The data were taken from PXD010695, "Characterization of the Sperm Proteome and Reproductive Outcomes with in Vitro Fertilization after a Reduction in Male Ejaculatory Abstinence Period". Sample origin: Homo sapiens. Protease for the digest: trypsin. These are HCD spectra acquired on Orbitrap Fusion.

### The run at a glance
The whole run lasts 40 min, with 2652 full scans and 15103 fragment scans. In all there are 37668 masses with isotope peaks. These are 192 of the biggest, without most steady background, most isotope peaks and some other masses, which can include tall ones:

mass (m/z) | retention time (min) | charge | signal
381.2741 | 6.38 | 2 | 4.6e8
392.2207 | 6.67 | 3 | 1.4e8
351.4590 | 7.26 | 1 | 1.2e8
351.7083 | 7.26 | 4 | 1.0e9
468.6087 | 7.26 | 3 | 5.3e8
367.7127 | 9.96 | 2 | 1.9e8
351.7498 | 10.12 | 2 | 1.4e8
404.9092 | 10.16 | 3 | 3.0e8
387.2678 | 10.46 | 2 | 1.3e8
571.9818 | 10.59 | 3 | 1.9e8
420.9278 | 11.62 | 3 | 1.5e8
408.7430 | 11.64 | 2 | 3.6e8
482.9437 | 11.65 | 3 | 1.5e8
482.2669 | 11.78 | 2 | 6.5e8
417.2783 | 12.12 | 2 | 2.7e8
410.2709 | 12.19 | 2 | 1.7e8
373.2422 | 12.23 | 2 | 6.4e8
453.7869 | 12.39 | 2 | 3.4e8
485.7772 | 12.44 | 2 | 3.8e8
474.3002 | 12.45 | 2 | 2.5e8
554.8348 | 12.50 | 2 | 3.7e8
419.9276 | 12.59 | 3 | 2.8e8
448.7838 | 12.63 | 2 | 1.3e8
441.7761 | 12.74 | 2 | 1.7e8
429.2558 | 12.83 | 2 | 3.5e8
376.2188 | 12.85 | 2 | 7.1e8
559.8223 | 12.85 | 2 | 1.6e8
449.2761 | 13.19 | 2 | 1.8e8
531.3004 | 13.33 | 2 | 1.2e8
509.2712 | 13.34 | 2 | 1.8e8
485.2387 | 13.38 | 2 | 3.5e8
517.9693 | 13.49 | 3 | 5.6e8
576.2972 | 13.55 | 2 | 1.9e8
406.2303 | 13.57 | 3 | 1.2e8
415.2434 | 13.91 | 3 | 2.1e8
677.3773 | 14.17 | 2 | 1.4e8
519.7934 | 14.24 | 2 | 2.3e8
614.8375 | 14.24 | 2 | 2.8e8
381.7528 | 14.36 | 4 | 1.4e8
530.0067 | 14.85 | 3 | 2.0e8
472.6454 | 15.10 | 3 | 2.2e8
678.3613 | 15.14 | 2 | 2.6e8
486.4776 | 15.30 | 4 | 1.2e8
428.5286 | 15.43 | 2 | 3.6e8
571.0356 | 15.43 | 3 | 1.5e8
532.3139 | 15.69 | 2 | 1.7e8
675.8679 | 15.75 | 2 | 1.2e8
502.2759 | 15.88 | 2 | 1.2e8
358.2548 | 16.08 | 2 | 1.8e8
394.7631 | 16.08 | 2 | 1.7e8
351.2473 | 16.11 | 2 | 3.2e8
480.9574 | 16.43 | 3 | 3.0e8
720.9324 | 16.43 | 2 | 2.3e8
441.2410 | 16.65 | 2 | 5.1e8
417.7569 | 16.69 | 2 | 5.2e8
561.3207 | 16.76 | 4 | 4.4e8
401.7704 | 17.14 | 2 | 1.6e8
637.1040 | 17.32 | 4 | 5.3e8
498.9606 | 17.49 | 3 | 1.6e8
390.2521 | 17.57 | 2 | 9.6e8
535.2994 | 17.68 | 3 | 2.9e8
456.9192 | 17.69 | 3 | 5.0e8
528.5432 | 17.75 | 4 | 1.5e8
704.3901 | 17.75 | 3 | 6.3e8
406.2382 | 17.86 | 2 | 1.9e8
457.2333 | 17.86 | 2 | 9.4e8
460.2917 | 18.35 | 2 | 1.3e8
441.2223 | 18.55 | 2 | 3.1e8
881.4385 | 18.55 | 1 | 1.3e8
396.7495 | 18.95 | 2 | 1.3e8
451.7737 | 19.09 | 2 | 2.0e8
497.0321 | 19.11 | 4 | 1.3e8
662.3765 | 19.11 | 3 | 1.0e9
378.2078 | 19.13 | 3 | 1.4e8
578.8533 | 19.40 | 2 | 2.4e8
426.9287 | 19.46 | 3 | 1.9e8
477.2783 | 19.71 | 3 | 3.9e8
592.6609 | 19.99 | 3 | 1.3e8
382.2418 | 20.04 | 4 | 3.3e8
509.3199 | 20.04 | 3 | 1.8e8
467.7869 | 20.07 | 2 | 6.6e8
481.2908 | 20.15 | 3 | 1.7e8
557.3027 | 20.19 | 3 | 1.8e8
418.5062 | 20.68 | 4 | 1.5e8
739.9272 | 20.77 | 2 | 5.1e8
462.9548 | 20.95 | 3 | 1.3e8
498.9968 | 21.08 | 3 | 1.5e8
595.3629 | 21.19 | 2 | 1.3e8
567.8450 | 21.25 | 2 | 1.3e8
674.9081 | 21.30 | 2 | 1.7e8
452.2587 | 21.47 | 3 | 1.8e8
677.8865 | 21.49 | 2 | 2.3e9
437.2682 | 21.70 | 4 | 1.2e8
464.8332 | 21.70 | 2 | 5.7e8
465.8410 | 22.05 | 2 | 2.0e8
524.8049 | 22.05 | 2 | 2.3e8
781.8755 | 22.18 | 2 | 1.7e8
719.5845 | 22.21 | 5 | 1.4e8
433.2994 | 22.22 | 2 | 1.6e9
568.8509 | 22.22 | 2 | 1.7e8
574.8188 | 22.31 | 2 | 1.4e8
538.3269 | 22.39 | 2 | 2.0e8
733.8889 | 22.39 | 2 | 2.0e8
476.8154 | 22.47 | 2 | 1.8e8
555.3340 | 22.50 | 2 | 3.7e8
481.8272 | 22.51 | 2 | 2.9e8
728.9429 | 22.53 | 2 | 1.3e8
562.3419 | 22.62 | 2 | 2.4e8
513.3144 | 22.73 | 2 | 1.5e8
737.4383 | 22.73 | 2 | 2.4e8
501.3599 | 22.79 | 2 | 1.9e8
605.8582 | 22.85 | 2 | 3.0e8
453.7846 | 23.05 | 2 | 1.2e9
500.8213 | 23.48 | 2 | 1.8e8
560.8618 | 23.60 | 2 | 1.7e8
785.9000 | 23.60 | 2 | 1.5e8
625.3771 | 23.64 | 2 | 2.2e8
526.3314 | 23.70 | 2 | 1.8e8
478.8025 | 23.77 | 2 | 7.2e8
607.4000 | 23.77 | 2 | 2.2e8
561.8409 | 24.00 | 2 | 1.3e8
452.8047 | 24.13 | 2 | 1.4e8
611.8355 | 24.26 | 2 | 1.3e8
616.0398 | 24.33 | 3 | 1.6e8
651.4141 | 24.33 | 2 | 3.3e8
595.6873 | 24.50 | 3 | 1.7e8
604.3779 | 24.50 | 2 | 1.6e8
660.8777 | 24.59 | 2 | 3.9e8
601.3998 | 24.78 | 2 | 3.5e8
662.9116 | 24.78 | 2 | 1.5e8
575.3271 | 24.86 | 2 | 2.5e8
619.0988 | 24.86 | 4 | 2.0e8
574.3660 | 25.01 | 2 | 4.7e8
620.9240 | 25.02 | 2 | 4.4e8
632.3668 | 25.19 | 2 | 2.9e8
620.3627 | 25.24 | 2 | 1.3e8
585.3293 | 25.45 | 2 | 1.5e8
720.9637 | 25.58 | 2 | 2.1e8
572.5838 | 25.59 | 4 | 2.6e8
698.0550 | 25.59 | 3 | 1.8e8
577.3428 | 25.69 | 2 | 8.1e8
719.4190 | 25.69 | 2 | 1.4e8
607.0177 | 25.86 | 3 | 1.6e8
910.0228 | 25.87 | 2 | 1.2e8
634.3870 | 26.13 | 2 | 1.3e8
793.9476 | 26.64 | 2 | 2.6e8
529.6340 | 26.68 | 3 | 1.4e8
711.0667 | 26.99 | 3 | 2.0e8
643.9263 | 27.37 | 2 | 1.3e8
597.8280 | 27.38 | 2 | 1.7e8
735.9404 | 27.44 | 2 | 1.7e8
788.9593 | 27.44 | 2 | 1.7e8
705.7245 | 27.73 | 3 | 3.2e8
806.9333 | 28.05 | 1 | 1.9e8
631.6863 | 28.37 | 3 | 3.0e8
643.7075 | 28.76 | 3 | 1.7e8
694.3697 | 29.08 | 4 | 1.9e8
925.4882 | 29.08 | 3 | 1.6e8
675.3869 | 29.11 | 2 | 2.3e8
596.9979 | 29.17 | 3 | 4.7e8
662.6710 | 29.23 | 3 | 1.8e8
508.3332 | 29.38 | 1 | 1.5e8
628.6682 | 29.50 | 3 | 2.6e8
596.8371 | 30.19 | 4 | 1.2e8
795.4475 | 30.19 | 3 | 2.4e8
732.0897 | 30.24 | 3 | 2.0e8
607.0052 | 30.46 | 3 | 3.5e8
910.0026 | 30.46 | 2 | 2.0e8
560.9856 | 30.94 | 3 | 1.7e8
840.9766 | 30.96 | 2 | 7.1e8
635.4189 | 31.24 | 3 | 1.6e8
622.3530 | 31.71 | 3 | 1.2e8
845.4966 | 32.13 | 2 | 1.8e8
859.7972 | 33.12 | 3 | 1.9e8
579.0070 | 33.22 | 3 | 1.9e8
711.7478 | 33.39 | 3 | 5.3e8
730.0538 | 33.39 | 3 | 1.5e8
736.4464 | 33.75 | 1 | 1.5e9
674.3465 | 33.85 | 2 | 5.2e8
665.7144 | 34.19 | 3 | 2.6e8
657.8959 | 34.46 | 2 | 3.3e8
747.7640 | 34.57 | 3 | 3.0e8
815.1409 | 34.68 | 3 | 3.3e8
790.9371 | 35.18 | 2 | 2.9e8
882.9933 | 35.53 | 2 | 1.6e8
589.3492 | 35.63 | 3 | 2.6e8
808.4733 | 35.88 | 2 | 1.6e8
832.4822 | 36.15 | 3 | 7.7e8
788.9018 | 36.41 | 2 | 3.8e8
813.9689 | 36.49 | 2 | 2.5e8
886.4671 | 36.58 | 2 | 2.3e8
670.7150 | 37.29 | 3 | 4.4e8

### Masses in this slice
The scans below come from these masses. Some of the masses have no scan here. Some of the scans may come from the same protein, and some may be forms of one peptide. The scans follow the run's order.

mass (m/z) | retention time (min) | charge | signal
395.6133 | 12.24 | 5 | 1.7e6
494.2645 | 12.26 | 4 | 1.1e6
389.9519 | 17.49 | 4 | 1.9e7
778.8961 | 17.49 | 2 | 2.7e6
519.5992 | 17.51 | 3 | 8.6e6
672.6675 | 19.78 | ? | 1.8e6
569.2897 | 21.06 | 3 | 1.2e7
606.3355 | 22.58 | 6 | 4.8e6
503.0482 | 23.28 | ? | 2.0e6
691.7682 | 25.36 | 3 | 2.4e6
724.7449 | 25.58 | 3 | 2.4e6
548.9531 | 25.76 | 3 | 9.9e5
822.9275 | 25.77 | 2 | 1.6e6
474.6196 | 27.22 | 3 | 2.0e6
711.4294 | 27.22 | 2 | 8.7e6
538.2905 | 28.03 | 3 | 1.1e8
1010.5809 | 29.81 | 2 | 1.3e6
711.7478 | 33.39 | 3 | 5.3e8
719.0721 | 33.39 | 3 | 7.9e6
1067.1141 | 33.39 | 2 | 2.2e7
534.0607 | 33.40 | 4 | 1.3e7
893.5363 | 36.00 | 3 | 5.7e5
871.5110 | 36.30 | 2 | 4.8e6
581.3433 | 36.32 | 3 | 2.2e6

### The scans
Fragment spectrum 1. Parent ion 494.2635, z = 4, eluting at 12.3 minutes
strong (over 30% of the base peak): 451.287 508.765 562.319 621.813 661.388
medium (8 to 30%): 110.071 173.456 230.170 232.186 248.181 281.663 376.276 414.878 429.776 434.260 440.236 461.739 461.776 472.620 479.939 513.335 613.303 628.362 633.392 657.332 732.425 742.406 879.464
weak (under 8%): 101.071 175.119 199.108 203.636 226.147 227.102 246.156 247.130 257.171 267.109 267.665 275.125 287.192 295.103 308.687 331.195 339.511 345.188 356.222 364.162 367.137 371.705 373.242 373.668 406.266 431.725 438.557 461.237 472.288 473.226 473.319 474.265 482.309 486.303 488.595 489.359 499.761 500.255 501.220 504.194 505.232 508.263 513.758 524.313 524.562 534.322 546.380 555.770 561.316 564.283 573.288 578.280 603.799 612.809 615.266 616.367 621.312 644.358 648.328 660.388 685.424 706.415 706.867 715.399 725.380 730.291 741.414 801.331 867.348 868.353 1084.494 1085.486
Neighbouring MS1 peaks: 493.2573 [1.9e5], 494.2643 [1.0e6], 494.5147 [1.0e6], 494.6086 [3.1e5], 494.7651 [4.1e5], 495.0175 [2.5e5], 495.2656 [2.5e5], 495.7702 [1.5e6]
Candidate peptides:
* (tmt)-GFQVAPEHHNDHK(tmt)	almost certain
Explained peaks: {"immonium Q": 101.071, "immonium H": 110.071, "PE-CO internal": 199.108, "PE internal": 227.102, "intact tag": 230.170, "HH-CO internal": 247.130, "y2^2+": 257.171, "EH internal": 267.109, "HH internal": 275.125, "b1": 287.192, "y6^3+": 339.511, "PEH internal": 364.162, "HND internal": 367.137, "y4^2+": 371.705, "y1": 376.276, "a2": 406.266, "y8^3+": 414.878, "y5-NH3^2+": 431.725, "b2": 434.260, "y9^3+": 438.557, "y5^2+": 440.236, "y6-H2O^2+": 499.761, "y6-NH3^2+": 500.255, "PEHH internal": 501.220, "HHND internal": 504.194, "y6^2+": 508.765, "y2": 513.335, "a3": 534.322, "b3": 562.319, "y7-H2O^2+": 564.283, "y7^2+": 573.288, "y8-H2O^2+": 612.809, "y8-NH3^2+": 613.303, "PEHHN internal": 615.266, "y8^2+": 621.813, "y3": 628.362, "a4": 633.392, "b4-NH3": 644.358, "y9-H2O^2+": 648.328, "y9^2+": 657.332, "b4": 661.388, "y10^2+": 706.867, "b5-NH3": 715.399, "y4-NH3": 725.380, "PEHHND internal": 730.291, "b5": 732.425, "y4": 742.406, "y5": 879.464}

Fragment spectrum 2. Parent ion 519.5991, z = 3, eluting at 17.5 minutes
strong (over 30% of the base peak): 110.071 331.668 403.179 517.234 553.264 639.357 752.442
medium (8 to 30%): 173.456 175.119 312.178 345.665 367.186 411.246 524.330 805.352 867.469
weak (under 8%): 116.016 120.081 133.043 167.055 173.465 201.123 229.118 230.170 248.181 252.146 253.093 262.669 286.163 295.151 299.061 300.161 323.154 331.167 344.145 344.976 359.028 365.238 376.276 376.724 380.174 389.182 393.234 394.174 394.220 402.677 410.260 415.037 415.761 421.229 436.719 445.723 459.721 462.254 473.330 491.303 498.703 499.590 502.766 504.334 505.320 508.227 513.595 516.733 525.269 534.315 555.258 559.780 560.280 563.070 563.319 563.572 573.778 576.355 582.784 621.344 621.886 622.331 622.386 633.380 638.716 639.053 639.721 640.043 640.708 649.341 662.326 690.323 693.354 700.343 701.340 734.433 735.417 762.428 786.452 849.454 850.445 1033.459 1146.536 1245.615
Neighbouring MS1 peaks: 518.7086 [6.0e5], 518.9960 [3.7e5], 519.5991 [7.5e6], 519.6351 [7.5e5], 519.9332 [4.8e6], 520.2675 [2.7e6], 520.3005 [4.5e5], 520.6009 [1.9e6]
Candidate peptides:
* (tmt)-YC(cam)HDLDIVHR	almost certain
Explained peaks: {"immonium H": 110.071, "immonium C(cam)": 133.043, "y1": 175.119, "DL-CO internal": 201.123, "DL internal": 229.118, "intact tag": 230.170, "HD internal": 253.093, "y4^2+": 262.669, "y2-NH3": 295.151, "y2": 312.178, "DLD internal": 344.145, "b3^2+": 345.665, "a1": 365.238, "y6^2+": 376.724, "b1": 393.234, "b4-H2O^2+": 394.174, "y3-NH3": 394.220, "b4^2+": 403.179, "y3": 411.246, "b5^2+": 459.721, "y8^2+": 502.766, "b6-H2O^2+": 508.227, "prec-H2O^3+": 513.595, "b6^2+": 517.234, "y4": 524.330, "a2": 525.269, "b2": 553.264, "b7^2+": 573.778, "y9^2+": 582.784, "y5-H2O": 621.344, "y5-NH3": 622.331, "y5": 639.357, "a3": 662.326, "b3": 690.323, "y6-H2O": 734.433, "y6-NH3": 735.417, "y6": 752.442, "b4": 805.352, "y7-H2O": 849.454, "y7-NH3": 850.445, "y7": 867.469, "b6": 1033.459, "b7": 1146.536, "b8": 1245.615}

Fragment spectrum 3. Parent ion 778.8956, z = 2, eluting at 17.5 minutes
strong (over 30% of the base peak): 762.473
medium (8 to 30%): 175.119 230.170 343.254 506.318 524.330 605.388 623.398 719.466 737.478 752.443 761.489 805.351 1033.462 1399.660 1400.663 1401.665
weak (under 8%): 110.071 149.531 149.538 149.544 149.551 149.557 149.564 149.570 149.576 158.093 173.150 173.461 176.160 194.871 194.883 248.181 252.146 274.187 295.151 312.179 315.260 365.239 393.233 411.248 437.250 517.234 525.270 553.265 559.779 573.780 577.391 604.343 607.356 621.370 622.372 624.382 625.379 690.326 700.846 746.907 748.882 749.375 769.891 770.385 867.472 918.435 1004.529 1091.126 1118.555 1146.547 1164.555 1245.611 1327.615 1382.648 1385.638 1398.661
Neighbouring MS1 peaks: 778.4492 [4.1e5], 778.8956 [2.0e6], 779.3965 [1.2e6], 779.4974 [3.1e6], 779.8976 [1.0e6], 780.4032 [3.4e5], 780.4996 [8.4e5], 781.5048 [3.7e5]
The same neutral mass as scan 2, in a different charge state and at about the same time. The peaks in common include scan 2's b7^2+, b8, y1, y2, y3, y4, y6 and y7.
Candidate peptides:
* (tmt)-YC(cam)HDLDIVHR	almost certain
Explained peaks: {"immonium H": 110.071, "y1-NH3": 158.093, "y1": 175.119, "intact tag": 230.170, "y2-NH3": 295.151, "y2": 312.179, "a1": 365.239, "b1": 393.233, "y3": 411.248, "y4-H2O": 506.318, "b6^2+": 517.234, "y4": 524.330, "a2": 525.270, "b2": 553.265, "b7^2+": 573.780, "b3": 690.326, "y6": 752.443, "prec-H2O^2+": 769.891, "prec-NH3^2+": 770.385, "b4": 805.351, "y7": 867.472, "b5": 918.435, "y8": 1004.529, "b6": 1033.462, "a7": 1118.555, "b7": 1146.547, "y9": 1164.555, "b8": 1245.611}

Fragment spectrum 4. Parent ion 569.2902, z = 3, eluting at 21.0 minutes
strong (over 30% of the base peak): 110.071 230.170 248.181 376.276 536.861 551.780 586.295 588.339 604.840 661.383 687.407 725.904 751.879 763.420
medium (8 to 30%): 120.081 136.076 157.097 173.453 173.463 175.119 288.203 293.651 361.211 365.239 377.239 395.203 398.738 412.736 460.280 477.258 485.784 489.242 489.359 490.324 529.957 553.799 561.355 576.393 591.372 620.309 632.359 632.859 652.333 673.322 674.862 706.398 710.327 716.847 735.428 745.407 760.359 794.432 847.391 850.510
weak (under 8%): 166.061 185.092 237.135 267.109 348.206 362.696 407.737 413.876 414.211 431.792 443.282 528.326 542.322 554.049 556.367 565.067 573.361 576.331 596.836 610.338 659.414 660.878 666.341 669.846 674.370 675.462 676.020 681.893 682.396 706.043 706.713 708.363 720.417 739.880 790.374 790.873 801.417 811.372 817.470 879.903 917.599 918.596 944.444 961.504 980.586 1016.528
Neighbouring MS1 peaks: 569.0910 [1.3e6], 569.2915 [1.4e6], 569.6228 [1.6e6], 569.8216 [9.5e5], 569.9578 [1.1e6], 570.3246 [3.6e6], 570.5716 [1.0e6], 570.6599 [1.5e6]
Candidate peptides:
* (tmt)-FLTNGPSSSPGQER	highly likely
Explained peaks: {"immonium F": 120.081, "y1": 175.119, "intact tag": 230.170, "y5^2+": 293.651, "b1": 377.239, "y3-H2O": 414.211, "y4": 489.242, "b2": 490.324, "b3-H2O": 573.361, "y5": 586.295, "b3": 591.372, "y6": 673.322, "b4-H2O": 687.407, "b5-NH3": 745.407, "y7": 760.359, "y8": 847.391, "y9": 944.444, "b8-NH3": 1016.528}

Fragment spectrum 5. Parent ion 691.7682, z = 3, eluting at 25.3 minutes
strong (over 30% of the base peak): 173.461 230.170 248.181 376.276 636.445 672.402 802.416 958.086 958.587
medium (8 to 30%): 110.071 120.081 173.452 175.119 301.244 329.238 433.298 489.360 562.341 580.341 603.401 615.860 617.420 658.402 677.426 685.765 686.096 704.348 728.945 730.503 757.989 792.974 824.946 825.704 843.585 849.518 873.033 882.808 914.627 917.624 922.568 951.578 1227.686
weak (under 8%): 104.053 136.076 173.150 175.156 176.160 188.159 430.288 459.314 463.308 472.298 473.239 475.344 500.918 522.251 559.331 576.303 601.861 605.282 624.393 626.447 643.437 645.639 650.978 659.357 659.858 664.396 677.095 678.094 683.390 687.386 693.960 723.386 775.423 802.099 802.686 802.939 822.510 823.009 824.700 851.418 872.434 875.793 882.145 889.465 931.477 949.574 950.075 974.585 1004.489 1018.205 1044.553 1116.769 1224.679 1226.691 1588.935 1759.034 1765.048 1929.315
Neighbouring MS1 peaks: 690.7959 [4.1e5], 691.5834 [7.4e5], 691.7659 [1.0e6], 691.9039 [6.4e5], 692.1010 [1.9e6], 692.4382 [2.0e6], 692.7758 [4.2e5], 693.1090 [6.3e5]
Candidate peptides:
* (tmt)-VTEQDK(tmt)AILQLK(tmt)	almost certain
Explained peaks: {"intact tag": 230.170, "a1": 301.244, "b1": 329.238, "y1": 376.276, "b2": 430.288, "y2": 489.360, "b3": 559.331, "b6^2+": 580.341, "b7^2+": 615.860, "y3": 617.420, "y7^2+": 636.445, "b8^2+": 672.402, "prec-H2O^3+": 685.765, "prec-NH3^3+": 686.096, "b4": 687.386, "y8^2+": 693.960, "b9^2+": 728.945, "y4": 730.503, "y9^2+": 757.989, "b10^2+": 792.974, "b5": 802.416, "y10^2+": 822.510, "y10^2+ M+1": 823.009, "y5": 843.585, "b11^2+": 849.518, "y11^2+": 873.033, "y6": 914.627}

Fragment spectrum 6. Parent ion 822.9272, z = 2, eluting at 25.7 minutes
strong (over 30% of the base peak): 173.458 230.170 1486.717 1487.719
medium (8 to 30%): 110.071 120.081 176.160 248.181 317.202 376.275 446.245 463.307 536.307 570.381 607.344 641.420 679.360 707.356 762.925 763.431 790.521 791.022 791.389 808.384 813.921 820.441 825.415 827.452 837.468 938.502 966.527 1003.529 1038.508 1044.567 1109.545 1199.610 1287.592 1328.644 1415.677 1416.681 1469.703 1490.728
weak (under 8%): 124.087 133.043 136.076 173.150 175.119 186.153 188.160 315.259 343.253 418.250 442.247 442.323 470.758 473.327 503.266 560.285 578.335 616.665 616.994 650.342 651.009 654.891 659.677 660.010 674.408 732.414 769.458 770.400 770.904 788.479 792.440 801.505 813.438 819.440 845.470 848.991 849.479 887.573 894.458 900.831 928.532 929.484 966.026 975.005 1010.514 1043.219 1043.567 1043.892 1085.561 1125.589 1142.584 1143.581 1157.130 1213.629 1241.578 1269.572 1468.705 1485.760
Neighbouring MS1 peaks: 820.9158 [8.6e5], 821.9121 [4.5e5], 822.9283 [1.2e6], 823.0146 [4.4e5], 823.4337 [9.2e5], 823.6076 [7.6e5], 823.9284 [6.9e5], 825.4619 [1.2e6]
Candidate peptides:
* (tmt)-SEGGFIW(diox)AC(cam)K(tmt)	highly likely
Explained peaks: {"immonium F": 120.081, "immonium C(cam)": 133.043, "intact tag": 230.170, "b1": 317.202, "y1": 376.275, "a2": 418.250, "b2": 446.245, "b3": 503.266, "y2": 536.307, "b4": 560.285, "y3": 607.344, "a5": 679.360, "b5": 707.356, "a6": 792.440, "y4-NH3": 808.384, "prec-H2O^2+": 813.921, "b6": 820.441, "y4": 825.415, "y5": 938.502, "a7": 1010.514, "b7": 1038.508, "y6": 1085.561, "b8": 1109.545, "y7": 1142.584, "y7 M+1": 1143.581, "y8": 1199.610, "a9": 1241.578, "b9": 1269.572, "y9": 1328.644}

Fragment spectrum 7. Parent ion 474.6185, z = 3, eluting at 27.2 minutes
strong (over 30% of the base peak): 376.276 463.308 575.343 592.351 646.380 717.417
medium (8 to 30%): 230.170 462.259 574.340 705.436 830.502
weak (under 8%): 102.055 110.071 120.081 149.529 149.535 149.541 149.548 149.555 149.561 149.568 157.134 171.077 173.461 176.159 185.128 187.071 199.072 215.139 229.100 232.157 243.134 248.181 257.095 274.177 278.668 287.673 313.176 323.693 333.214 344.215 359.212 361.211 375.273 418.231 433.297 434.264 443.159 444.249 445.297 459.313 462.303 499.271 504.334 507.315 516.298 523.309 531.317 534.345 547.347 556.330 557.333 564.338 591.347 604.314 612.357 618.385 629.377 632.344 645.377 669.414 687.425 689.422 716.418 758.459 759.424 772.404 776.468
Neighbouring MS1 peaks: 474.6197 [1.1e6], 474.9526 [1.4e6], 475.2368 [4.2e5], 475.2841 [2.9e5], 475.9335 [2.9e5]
Candidate peptides:
* (tmt)-MTIAALESK(tmt)	almost certain
Explained peaks: {"immonium E": 102.055, "IA-CO internal": 157.134, "IA internal": 185.128, "TI internal": 215.139, "intact tag": 230.170, "y2^2+": 232.157, "LE internal": 243.134, "y3-H2O^2+": 287.673, "a1": 333.214, "y4-H2O^2+": 344.215, "b1": 361.211, "y1": 376.276, "a2": 434.264, "b2-H2O": 444.249, "y2-H2O": 445.297, "b2": 462.259, "y2": 463.308, "a3": 547.347, "b3-H2O": 557.333, "y3-H2O": 574.340, "b3": 575.343, "y3": 592.351, "a4": 618.385, "b4": 646.380, "y4-H2O": 687.425, "a5": 689.422, "y4": 705.436, "b5": 717.417, "y5-H2O": 758.459, "y5": 776.468, "b6": 830.502}

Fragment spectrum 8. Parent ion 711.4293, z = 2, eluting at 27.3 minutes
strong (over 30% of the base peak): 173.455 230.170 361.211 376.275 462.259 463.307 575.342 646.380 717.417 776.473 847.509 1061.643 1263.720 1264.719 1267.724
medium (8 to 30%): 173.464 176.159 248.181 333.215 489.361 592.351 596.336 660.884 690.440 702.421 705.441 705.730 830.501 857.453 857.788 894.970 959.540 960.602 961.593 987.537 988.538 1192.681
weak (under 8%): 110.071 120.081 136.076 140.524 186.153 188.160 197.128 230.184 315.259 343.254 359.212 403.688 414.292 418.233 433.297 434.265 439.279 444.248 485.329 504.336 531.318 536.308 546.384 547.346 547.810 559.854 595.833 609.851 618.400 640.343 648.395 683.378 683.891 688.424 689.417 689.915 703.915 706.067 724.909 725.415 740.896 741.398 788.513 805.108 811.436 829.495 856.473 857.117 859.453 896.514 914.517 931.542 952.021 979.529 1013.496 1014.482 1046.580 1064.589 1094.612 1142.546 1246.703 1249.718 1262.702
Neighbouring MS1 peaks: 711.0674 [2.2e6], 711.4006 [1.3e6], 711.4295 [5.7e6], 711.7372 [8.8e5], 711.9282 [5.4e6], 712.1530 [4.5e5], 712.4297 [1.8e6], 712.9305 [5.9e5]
Same neutral mass as scan 7, at another charge and at about the same time. The peaks in common include that scan's b4, b5, b6, y1, y2, y3, y4 and y5.
Candidate peptides:
* (tmt)-MTIAALESK(tmt)	almost certain
Explained peaks: {"intact tag": 230.170, "a1": 333.215, "b1": 361.211, "y1": 376.275, "a2": 434.265, "b2-H2O": 444.248, "b2": 462.259, "y2": 463.307, "y8^2+": 531.318, "a3": 547.346, "b3": 575.342, "y3": 592.351, "b4": 646.380, "a5": 689.417, "prec-H2O^2+": 702.421, "y4": 705.441, "b5": 717.417, "y5": 776.473, "y6-H2O": 829.495, "b6": 830.501, "y6": 847.509, "b7": 959.540, "y7": 960.602, "b8": 1046.580, "y8": 1061.643}

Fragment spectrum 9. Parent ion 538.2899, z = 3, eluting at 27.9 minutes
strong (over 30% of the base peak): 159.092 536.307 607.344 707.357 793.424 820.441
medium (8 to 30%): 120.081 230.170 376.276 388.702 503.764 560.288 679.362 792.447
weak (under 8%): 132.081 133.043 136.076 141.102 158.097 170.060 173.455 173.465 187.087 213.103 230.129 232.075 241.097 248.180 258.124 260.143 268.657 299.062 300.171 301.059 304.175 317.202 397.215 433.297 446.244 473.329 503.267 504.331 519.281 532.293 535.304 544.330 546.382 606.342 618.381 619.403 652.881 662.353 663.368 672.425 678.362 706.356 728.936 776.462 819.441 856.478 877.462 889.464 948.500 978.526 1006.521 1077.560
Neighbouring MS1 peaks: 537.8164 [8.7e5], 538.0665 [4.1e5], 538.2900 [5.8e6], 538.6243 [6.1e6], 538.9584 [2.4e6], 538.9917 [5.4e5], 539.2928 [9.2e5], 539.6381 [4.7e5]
Compared with scan 6, this peptide measures about 31.99 Da lighter. Recurring here: scan 6's b2, b3, b4, b5, b6, y1, y2 and y3. Shifted by that mass: scan 6's b7 to 1006.521, b8 to 1077.560, y4 to 793.424.
Candidate peptides:
* (tmt)-SEGGFIWAC(cam)K(tmt)	almost certain
Explained peaks: {"immonium F": 120.081, "immonium C(cam)": 133.043, "immonium W": 159.092, "WA-CO internal": 230.129, "intact tag": 230.170, "AC(cam) internal": 232.075, "WA internal": 258.124, "y2-NH3^2+": 260.143, "y2^2+": 268.657, "IW internal": 300.171, "y3^2+": 304.175, "b1": 317.202, "y1": 376.276, "y4-NH3^2+": 388.702, "y4^2+": 397.215, "b2": 446.244, "b3": 503.267, "y2-NH3": 519.281, "a4": 532.293, "y2": 536.307, "b4": 560.288, "y3": 607.344, "a5": 679.362, "b5": 707.357, "a6": 792.447, "y4": 793.424, "b6": 820.441, "a7": 978.526, "b7": 1006.521, "b8": 1077.560}

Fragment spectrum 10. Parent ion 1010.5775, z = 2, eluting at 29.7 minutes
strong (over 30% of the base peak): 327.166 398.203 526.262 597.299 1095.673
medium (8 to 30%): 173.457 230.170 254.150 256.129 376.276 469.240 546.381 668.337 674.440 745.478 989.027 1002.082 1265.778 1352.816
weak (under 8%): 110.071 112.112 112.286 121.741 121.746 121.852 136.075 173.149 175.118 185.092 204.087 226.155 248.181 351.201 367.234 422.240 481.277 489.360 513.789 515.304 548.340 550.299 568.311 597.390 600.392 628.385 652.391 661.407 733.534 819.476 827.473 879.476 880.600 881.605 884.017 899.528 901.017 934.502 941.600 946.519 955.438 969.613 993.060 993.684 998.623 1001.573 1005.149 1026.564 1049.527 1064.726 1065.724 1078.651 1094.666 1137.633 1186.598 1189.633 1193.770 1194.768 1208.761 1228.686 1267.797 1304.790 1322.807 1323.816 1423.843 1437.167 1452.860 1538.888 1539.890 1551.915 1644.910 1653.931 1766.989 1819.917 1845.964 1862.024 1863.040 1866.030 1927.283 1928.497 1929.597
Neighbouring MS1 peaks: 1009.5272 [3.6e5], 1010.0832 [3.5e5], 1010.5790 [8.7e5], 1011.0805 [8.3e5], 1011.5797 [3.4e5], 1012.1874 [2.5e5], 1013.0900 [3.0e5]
Candidate peptides:
* (ac)-AAAAAAGAASGLPGPVAQGLK(tmt)	almost certain
Explained peaks: {"b2": 185.092, "intact tag": 230.170, "GPV internal": 254.150, "b3": 256.129, "b4": 327.166, "PGPV internal": 351.201, "y1": 376.276, "b5": 398.203, "PGPVA internal": 422.240, "b6": 469.240, "y2": 489.360, "b7": 526.262, "y3": 546.381, "PGPVAQ internal": 550.299, "b8": 597.299, "b9": 668.337, "y4": 674.440, "y5": 745.478, "y7": 941.600, "y8": 998.623, "prec-H2O^2+": 1001.573, "y9-NH3": 1078.651, "y9": 1095.673, "y10": 1208.761, "y11": 1265.778, "y12": 1352.816, "y13": 1423.843, "y15": 1551.915}

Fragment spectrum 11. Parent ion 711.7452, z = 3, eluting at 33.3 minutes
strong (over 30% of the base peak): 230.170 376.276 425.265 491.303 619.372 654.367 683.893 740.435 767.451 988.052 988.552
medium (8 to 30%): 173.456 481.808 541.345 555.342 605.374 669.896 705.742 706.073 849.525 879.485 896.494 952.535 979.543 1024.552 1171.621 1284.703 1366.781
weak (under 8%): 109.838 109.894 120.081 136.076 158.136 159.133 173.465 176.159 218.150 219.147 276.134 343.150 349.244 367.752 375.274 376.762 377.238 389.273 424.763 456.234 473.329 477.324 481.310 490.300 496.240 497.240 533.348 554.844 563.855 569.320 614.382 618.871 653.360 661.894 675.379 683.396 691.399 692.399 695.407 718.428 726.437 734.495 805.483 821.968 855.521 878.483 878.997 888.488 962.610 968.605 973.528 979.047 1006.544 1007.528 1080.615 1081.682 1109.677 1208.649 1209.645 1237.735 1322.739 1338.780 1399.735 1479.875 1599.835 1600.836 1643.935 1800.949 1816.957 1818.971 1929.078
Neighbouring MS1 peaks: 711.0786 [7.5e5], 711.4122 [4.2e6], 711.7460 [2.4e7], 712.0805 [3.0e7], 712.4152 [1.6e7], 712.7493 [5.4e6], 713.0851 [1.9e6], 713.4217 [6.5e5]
Candidate peptides:
* (tmt)-FK(tmt)DIFQEIYDK(tmt)	almost certain
Explained peaks: {"immonium F": 120.081, "immonium Y": 136.076, "intact tag": 230.170, "FQ internal": 276.134, "a1": 349.244, "b2^2+": 367.752, "y1": 376.276, "b1": 377.238, "b3^2+": 425.265, "b4^2+": 481.808, "y2": 491.303, "b5^2+": 555.342, "b6^2+": 619.372, "y3": 654.367, "b7-NH3^2+": 675.379, "b7^2+": 683.893, "prec-H2O^3+": 705.742, "prec-NH3^3+": 706.073, "b2": 734.495, "b8^2+": 740.435, "y4": 767.451, "b9^2+": 821.968, "b3": 849.525, "y5-H2O": 878.483, "y10^2+": 878.997, "b10^2+": 879.485, "y5": 896.494, "b4": 962.610, "y6-H2O": 1006.544, "y6-NH3": 1007.528, "y6": 1024.552, "a5": 1081.682, "b5": 1109.677, "y7": 1171.621, "b6": 1237.735, "y8": 1284.703, "a7": 1338.780, "b7": 1366.781, "y9": 1399.735, "b8": 1479.875}

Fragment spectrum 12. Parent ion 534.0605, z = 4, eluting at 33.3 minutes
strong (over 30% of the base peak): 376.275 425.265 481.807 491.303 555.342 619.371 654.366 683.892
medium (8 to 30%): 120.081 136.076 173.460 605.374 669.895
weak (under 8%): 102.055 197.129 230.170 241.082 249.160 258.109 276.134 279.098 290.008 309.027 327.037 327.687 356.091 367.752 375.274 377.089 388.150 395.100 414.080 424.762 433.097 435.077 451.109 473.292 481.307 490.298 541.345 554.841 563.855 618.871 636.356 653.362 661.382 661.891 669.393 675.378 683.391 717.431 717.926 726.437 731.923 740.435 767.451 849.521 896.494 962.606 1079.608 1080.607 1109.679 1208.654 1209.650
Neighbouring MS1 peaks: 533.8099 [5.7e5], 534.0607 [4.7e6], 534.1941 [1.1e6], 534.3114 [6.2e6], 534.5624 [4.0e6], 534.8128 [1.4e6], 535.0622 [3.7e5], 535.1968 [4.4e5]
The same neutral mass as scan 11, at another charge and at about the same time. Recurring here: that scan's b6^2+, b7^2+, b8^2+, y1, y2, y3, y4 and y5.
Candidate peptides:
* (tmt)-FK(tmt)DIFQEIYDK(tmt)	almost certain
Explained peaks: {"immonium E": 102.055, "immonium F": 120.081, "immonium Y": 136.076, "intact tag": 230.170, "QE internal": 258.109, "FQ internal": 276.134, "YD internal": 279.098, "y3^2+": 327.687, "b2^2+": 367.752, "y1": 376.275, "b3^2+": 425.265, "y2-H2O": 473.292, "b4^2+": 481.807, "y2": 491.303, "b5^2+": 555.342, "b6^2+": 619.371, "y3-H2O": 636.356, "y3": 654.366, "b7-NH3^2+": 675.378, "b7^2+": 683.892, "b8-NH3^2+": 731.923, "b8^2+": 740.435, "y4": 767.451, "b3": 849.521, "y5": 896.494, "b4": 962.606, "b5": 1109.679}

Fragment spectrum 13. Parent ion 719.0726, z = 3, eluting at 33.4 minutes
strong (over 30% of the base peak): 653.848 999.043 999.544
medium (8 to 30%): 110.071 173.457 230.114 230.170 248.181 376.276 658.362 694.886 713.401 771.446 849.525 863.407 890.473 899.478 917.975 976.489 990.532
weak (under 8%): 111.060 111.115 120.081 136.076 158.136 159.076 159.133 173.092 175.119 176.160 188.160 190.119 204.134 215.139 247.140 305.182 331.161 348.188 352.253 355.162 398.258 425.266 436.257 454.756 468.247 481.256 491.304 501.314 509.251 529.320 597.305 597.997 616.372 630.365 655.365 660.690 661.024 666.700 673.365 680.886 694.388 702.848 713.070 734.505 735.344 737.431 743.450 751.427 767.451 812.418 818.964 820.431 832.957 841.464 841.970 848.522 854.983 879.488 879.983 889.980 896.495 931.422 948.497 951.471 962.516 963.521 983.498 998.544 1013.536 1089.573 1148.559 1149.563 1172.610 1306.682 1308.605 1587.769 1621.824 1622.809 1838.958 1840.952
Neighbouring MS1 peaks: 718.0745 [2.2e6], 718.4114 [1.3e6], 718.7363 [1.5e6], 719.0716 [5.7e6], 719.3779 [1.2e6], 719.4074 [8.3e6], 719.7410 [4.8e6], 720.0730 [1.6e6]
Candidate peptides: no peptide assigned

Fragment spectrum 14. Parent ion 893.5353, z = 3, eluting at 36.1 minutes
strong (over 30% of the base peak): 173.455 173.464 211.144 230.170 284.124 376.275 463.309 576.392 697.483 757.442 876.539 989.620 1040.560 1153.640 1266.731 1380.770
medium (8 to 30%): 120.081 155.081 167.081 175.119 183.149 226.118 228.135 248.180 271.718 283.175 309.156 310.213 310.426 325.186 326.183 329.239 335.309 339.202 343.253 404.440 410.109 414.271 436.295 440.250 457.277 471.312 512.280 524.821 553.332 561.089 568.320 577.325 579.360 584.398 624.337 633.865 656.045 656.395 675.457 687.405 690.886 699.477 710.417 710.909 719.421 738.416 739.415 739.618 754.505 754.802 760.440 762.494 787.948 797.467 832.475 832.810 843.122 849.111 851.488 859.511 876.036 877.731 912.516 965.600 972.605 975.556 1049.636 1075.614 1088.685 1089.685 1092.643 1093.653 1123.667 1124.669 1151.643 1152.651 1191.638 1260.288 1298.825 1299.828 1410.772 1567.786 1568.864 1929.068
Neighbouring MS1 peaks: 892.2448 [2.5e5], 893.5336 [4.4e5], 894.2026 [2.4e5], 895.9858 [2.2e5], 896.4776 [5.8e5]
Candidate peptides:
* (tmt)-LGAGQTPGELLNPLVLNSVLSK(tmt)	almost certain
Explained peaks: {"intact tag": 230.170, "PGE internal": 284.124, "PLV internal": 310.213, "LNP internal": 325.186, "b1": 343.253, "y1": 376.275, "y2": 463.309, "b3": 471.312, "y3": 576.392, "PGELLN internal": 624.337, "b5": 656.395, "y4": 675.457, "b6": 757.442, "y20^3+": 760.440, "y5": 762.494, "y6-NH3": 859.511, "y14-NH3^2+": 876.036, "y6": 876.539, "y7-NH3": 972.605, "y7": 989.620, "b9": 1040.560, "y8": 1088.685, "b10": 1153.640, "b11": 1266.731, "y10": 1298.825, "y10 M+1": 1299.828, "b12": 1380.770}

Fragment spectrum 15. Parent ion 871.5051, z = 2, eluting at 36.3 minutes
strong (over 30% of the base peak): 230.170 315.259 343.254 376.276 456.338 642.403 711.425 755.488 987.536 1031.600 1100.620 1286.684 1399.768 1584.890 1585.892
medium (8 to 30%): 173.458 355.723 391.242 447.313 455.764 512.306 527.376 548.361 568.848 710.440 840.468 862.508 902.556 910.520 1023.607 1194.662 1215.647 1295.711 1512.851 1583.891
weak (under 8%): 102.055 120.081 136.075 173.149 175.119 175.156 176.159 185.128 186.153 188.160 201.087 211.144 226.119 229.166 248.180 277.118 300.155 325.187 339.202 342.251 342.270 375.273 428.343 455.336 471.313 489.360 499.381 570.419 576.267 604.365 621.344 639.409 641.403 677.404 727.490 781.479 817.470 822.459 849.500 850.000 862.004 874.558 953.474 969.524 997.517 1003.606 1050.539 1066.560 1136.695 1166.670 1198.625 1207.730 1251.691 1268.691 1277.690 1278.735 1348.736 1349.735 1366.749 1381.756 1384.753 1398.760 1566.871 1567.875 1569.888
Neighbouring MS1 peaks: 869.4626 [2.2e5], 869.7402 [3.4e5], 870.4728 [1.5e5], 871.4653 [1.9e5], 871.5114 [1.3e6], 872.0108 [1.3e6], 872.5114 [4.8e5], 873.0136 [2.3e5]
Candidate peptides:
* (tmt)-IIADIFEYTAK(tmt)	highly likely
Explained peaks: {"immonium E": 102.055, "immonium F": 120.081, "immonium Y": 136.075, "IA internal": 185.128, "intact tag": 230.170, "FE internal": 277.118, "IAD internal": 300.155, "a1": 315.259, "b1": 343.254, "y1": 376.276, "a2": 428.343, "y2": 447.313, "b2": 456.338, "a3": 499.381, "b3": 527.376, "y3": 548.361, "b4": 642.403, "y4": 711.425, "a5": 727.490, "b5": 755.488, "y5-H2O": 822.459, "y5": 840.468, "prec-H2O^2+": 862.508, "a6": 874.558, "b6": 902.556, "y6-H2O": 969.524, "y6": 987.536, "a7": 1003.606, "b7": 1031.600, "y7": 1100.620, "a8": 1166.670, "b8": 1194.662, "y8-NH3": 1198.625, "y8": 1215.647, "b9-H2O": 1277.690, "y9": 1286.684, "b9": 1295.711, "b10-H2O": 1348.736, "b10-H2O M+1": 1349.735, "b10": 1366.749, "y10-H2O": 1381.756, "y10": 1399.768}

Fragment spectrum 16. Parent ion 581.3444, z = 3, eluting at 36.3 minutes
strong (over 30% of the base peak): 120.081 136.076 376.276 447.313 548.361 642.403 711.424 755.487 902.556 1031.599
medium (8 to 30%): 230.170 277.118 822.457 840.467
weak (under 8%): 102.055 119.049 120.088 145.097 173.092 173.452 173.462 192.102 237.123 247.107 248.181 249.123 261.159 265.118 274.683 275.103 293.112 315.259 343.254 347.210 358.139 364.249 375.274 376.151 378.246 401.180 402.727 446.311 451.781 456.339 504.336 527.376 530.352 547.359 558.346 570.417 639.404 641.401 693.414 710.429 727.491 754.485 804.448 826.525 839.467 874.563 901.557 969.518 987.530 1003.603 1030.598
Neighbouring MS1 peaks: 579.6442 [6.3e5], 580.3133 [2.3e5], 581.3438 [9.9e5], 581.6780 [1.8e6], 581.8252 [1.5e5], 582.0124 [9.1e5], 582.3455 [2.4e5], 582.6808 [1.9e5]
Same neutral mass as scan 15, at another charge and at about the same time. Recurring here: that scan's b6, b7, y1, y2, y3, y4, y5 and y6.
Candidate peptides:
* (tmt)-IIADIFEYTAK(tmt)	almost certain
Explained peaks: {"immonium E": 102.055, "immonium F": 120.081, "immonium Y": 136.076, "TA-CO internal": 145.097, "TA internal": 173.092, "intact tag": 230.170, "YT-CO internal": 237.123, "YT-H2O internal": 247.107, "FE-CO internal": 249.123, "IF internal": 261.159, "YT internal": 265.118, "y3^2+": 274.683, "EY-H2O internal": 275.103, "FE internal": 277.118, "EY internal": 293.112, "a1": 315.259, "b1": 343.254, "y4-H2O^2+": 347.210, "y1": 376.276, "y2": 447.313, "b2": 456.339, "b3": 527.376, "y3-H2O": 530.352, "y3": 548.361, "b4": 642.403, "y4-H2O": 693.414, "y4": 711.424, "a5": 727.491, "b5": 755.487, "y5-H2O": 822.457, "y5": 840.467, "a6": 874.563, "b6": 902.556, "y6-H2O": 969.518, "y6": 987.530, "a7": 1003.603, "b7": 1031.599}

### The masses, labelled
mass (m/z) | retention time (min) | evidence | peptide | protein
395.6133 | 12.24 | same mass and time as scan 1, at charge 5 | (tmt)-GFQVAPEHHNDHK(tmt) | ACO1
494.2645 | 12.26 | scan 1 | (tmt)-GFQVAPEHHNDHK(tmt) | ACO1
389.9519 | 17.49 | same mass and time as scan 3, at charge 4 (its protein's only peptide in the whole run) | (tmt)-YC(cam)HDLDIVHR | TSSK2 (rests on one peptide)
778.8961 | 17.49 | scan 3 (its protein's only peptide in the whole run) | (tmt)-YC(cam)HDLDIVHR | TSSK2 (rests on one peptide)
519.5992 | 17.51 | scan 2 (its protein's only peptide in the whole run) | (tmt)-YC(cam)HDLDIVHR | TSSK2 (rests on one peptide)
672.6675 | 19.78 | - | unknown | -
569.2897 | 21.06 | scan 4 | (tmt)-FLTNGPSSSPGQER | MYH14
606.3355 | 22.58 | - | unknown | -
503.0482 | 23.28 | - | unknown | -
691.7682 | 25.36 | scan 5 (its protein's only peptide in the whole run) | (tmt)-VTEQDK(tmt)AILQLK(tmt) | CHMP6 (rests on one peptide)
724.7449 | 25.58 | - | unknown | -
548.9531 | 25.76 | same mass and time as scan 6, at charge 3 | (tmt)-SEGGFIW(diox)AC(cam)K(tmt) | IDH1
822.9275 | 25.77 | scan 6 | (tmt)-SEGGFIW(diox)AC(cam)K(tmt) | IDH1
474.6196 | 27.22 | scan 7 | (tmt)-MTIAALESK(tmt) | MYH14
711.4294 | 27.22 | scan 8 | (tmt)-MTIAALESK(tmt) | MYH14
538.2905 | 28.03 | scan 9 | (tmt)-SEGGFIWAC(cam)K(tmt) | IDH1
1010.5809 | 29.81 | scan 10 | (ac)-AAAAAAGAASGLPGPVAQGLK(tmt) | IPO9
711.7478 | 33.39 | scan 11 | (tmt)-FK(tmt)DIFQEIYDK(tmt) | IDH1
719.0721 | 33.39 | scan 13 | unknown | -
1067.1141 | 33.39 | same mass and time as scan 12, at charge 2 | (tmt)-FK(tmt)DIFQEIYDK(tmt) | IDH1
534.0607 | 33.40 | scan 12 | (tmt)-FK(tmt)DIFQEIYDK(tmt) | IDH1
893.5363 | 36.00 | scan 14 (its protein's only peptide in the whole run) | (tmt)-LGAGQTPGELLNPLVLNSVLSK(tmt) | TUBGCP6 (rests on one peptide)
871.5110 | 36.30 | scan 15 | (tmt)-IIADIFEYTAK(tmt) | MMUT
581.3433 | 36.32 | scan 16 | (tmt)-IIADIFEYTAK(tmt) | MMUT

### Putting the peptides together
- Scans 4, 7 and 8: 2 peptides of Myosin-14 (MYH14, Q7Z406). These scans cover residues 329-342 and 1831-1839 of its 1995 residues.
- Scans 6, 9, 11 and 12: 2 peptides of Isocitrate dehydrogenase [NADP] cytoplasmic (IDH1, O75874). These scans cover residues 223-233 and 261-270 of its 414 residues.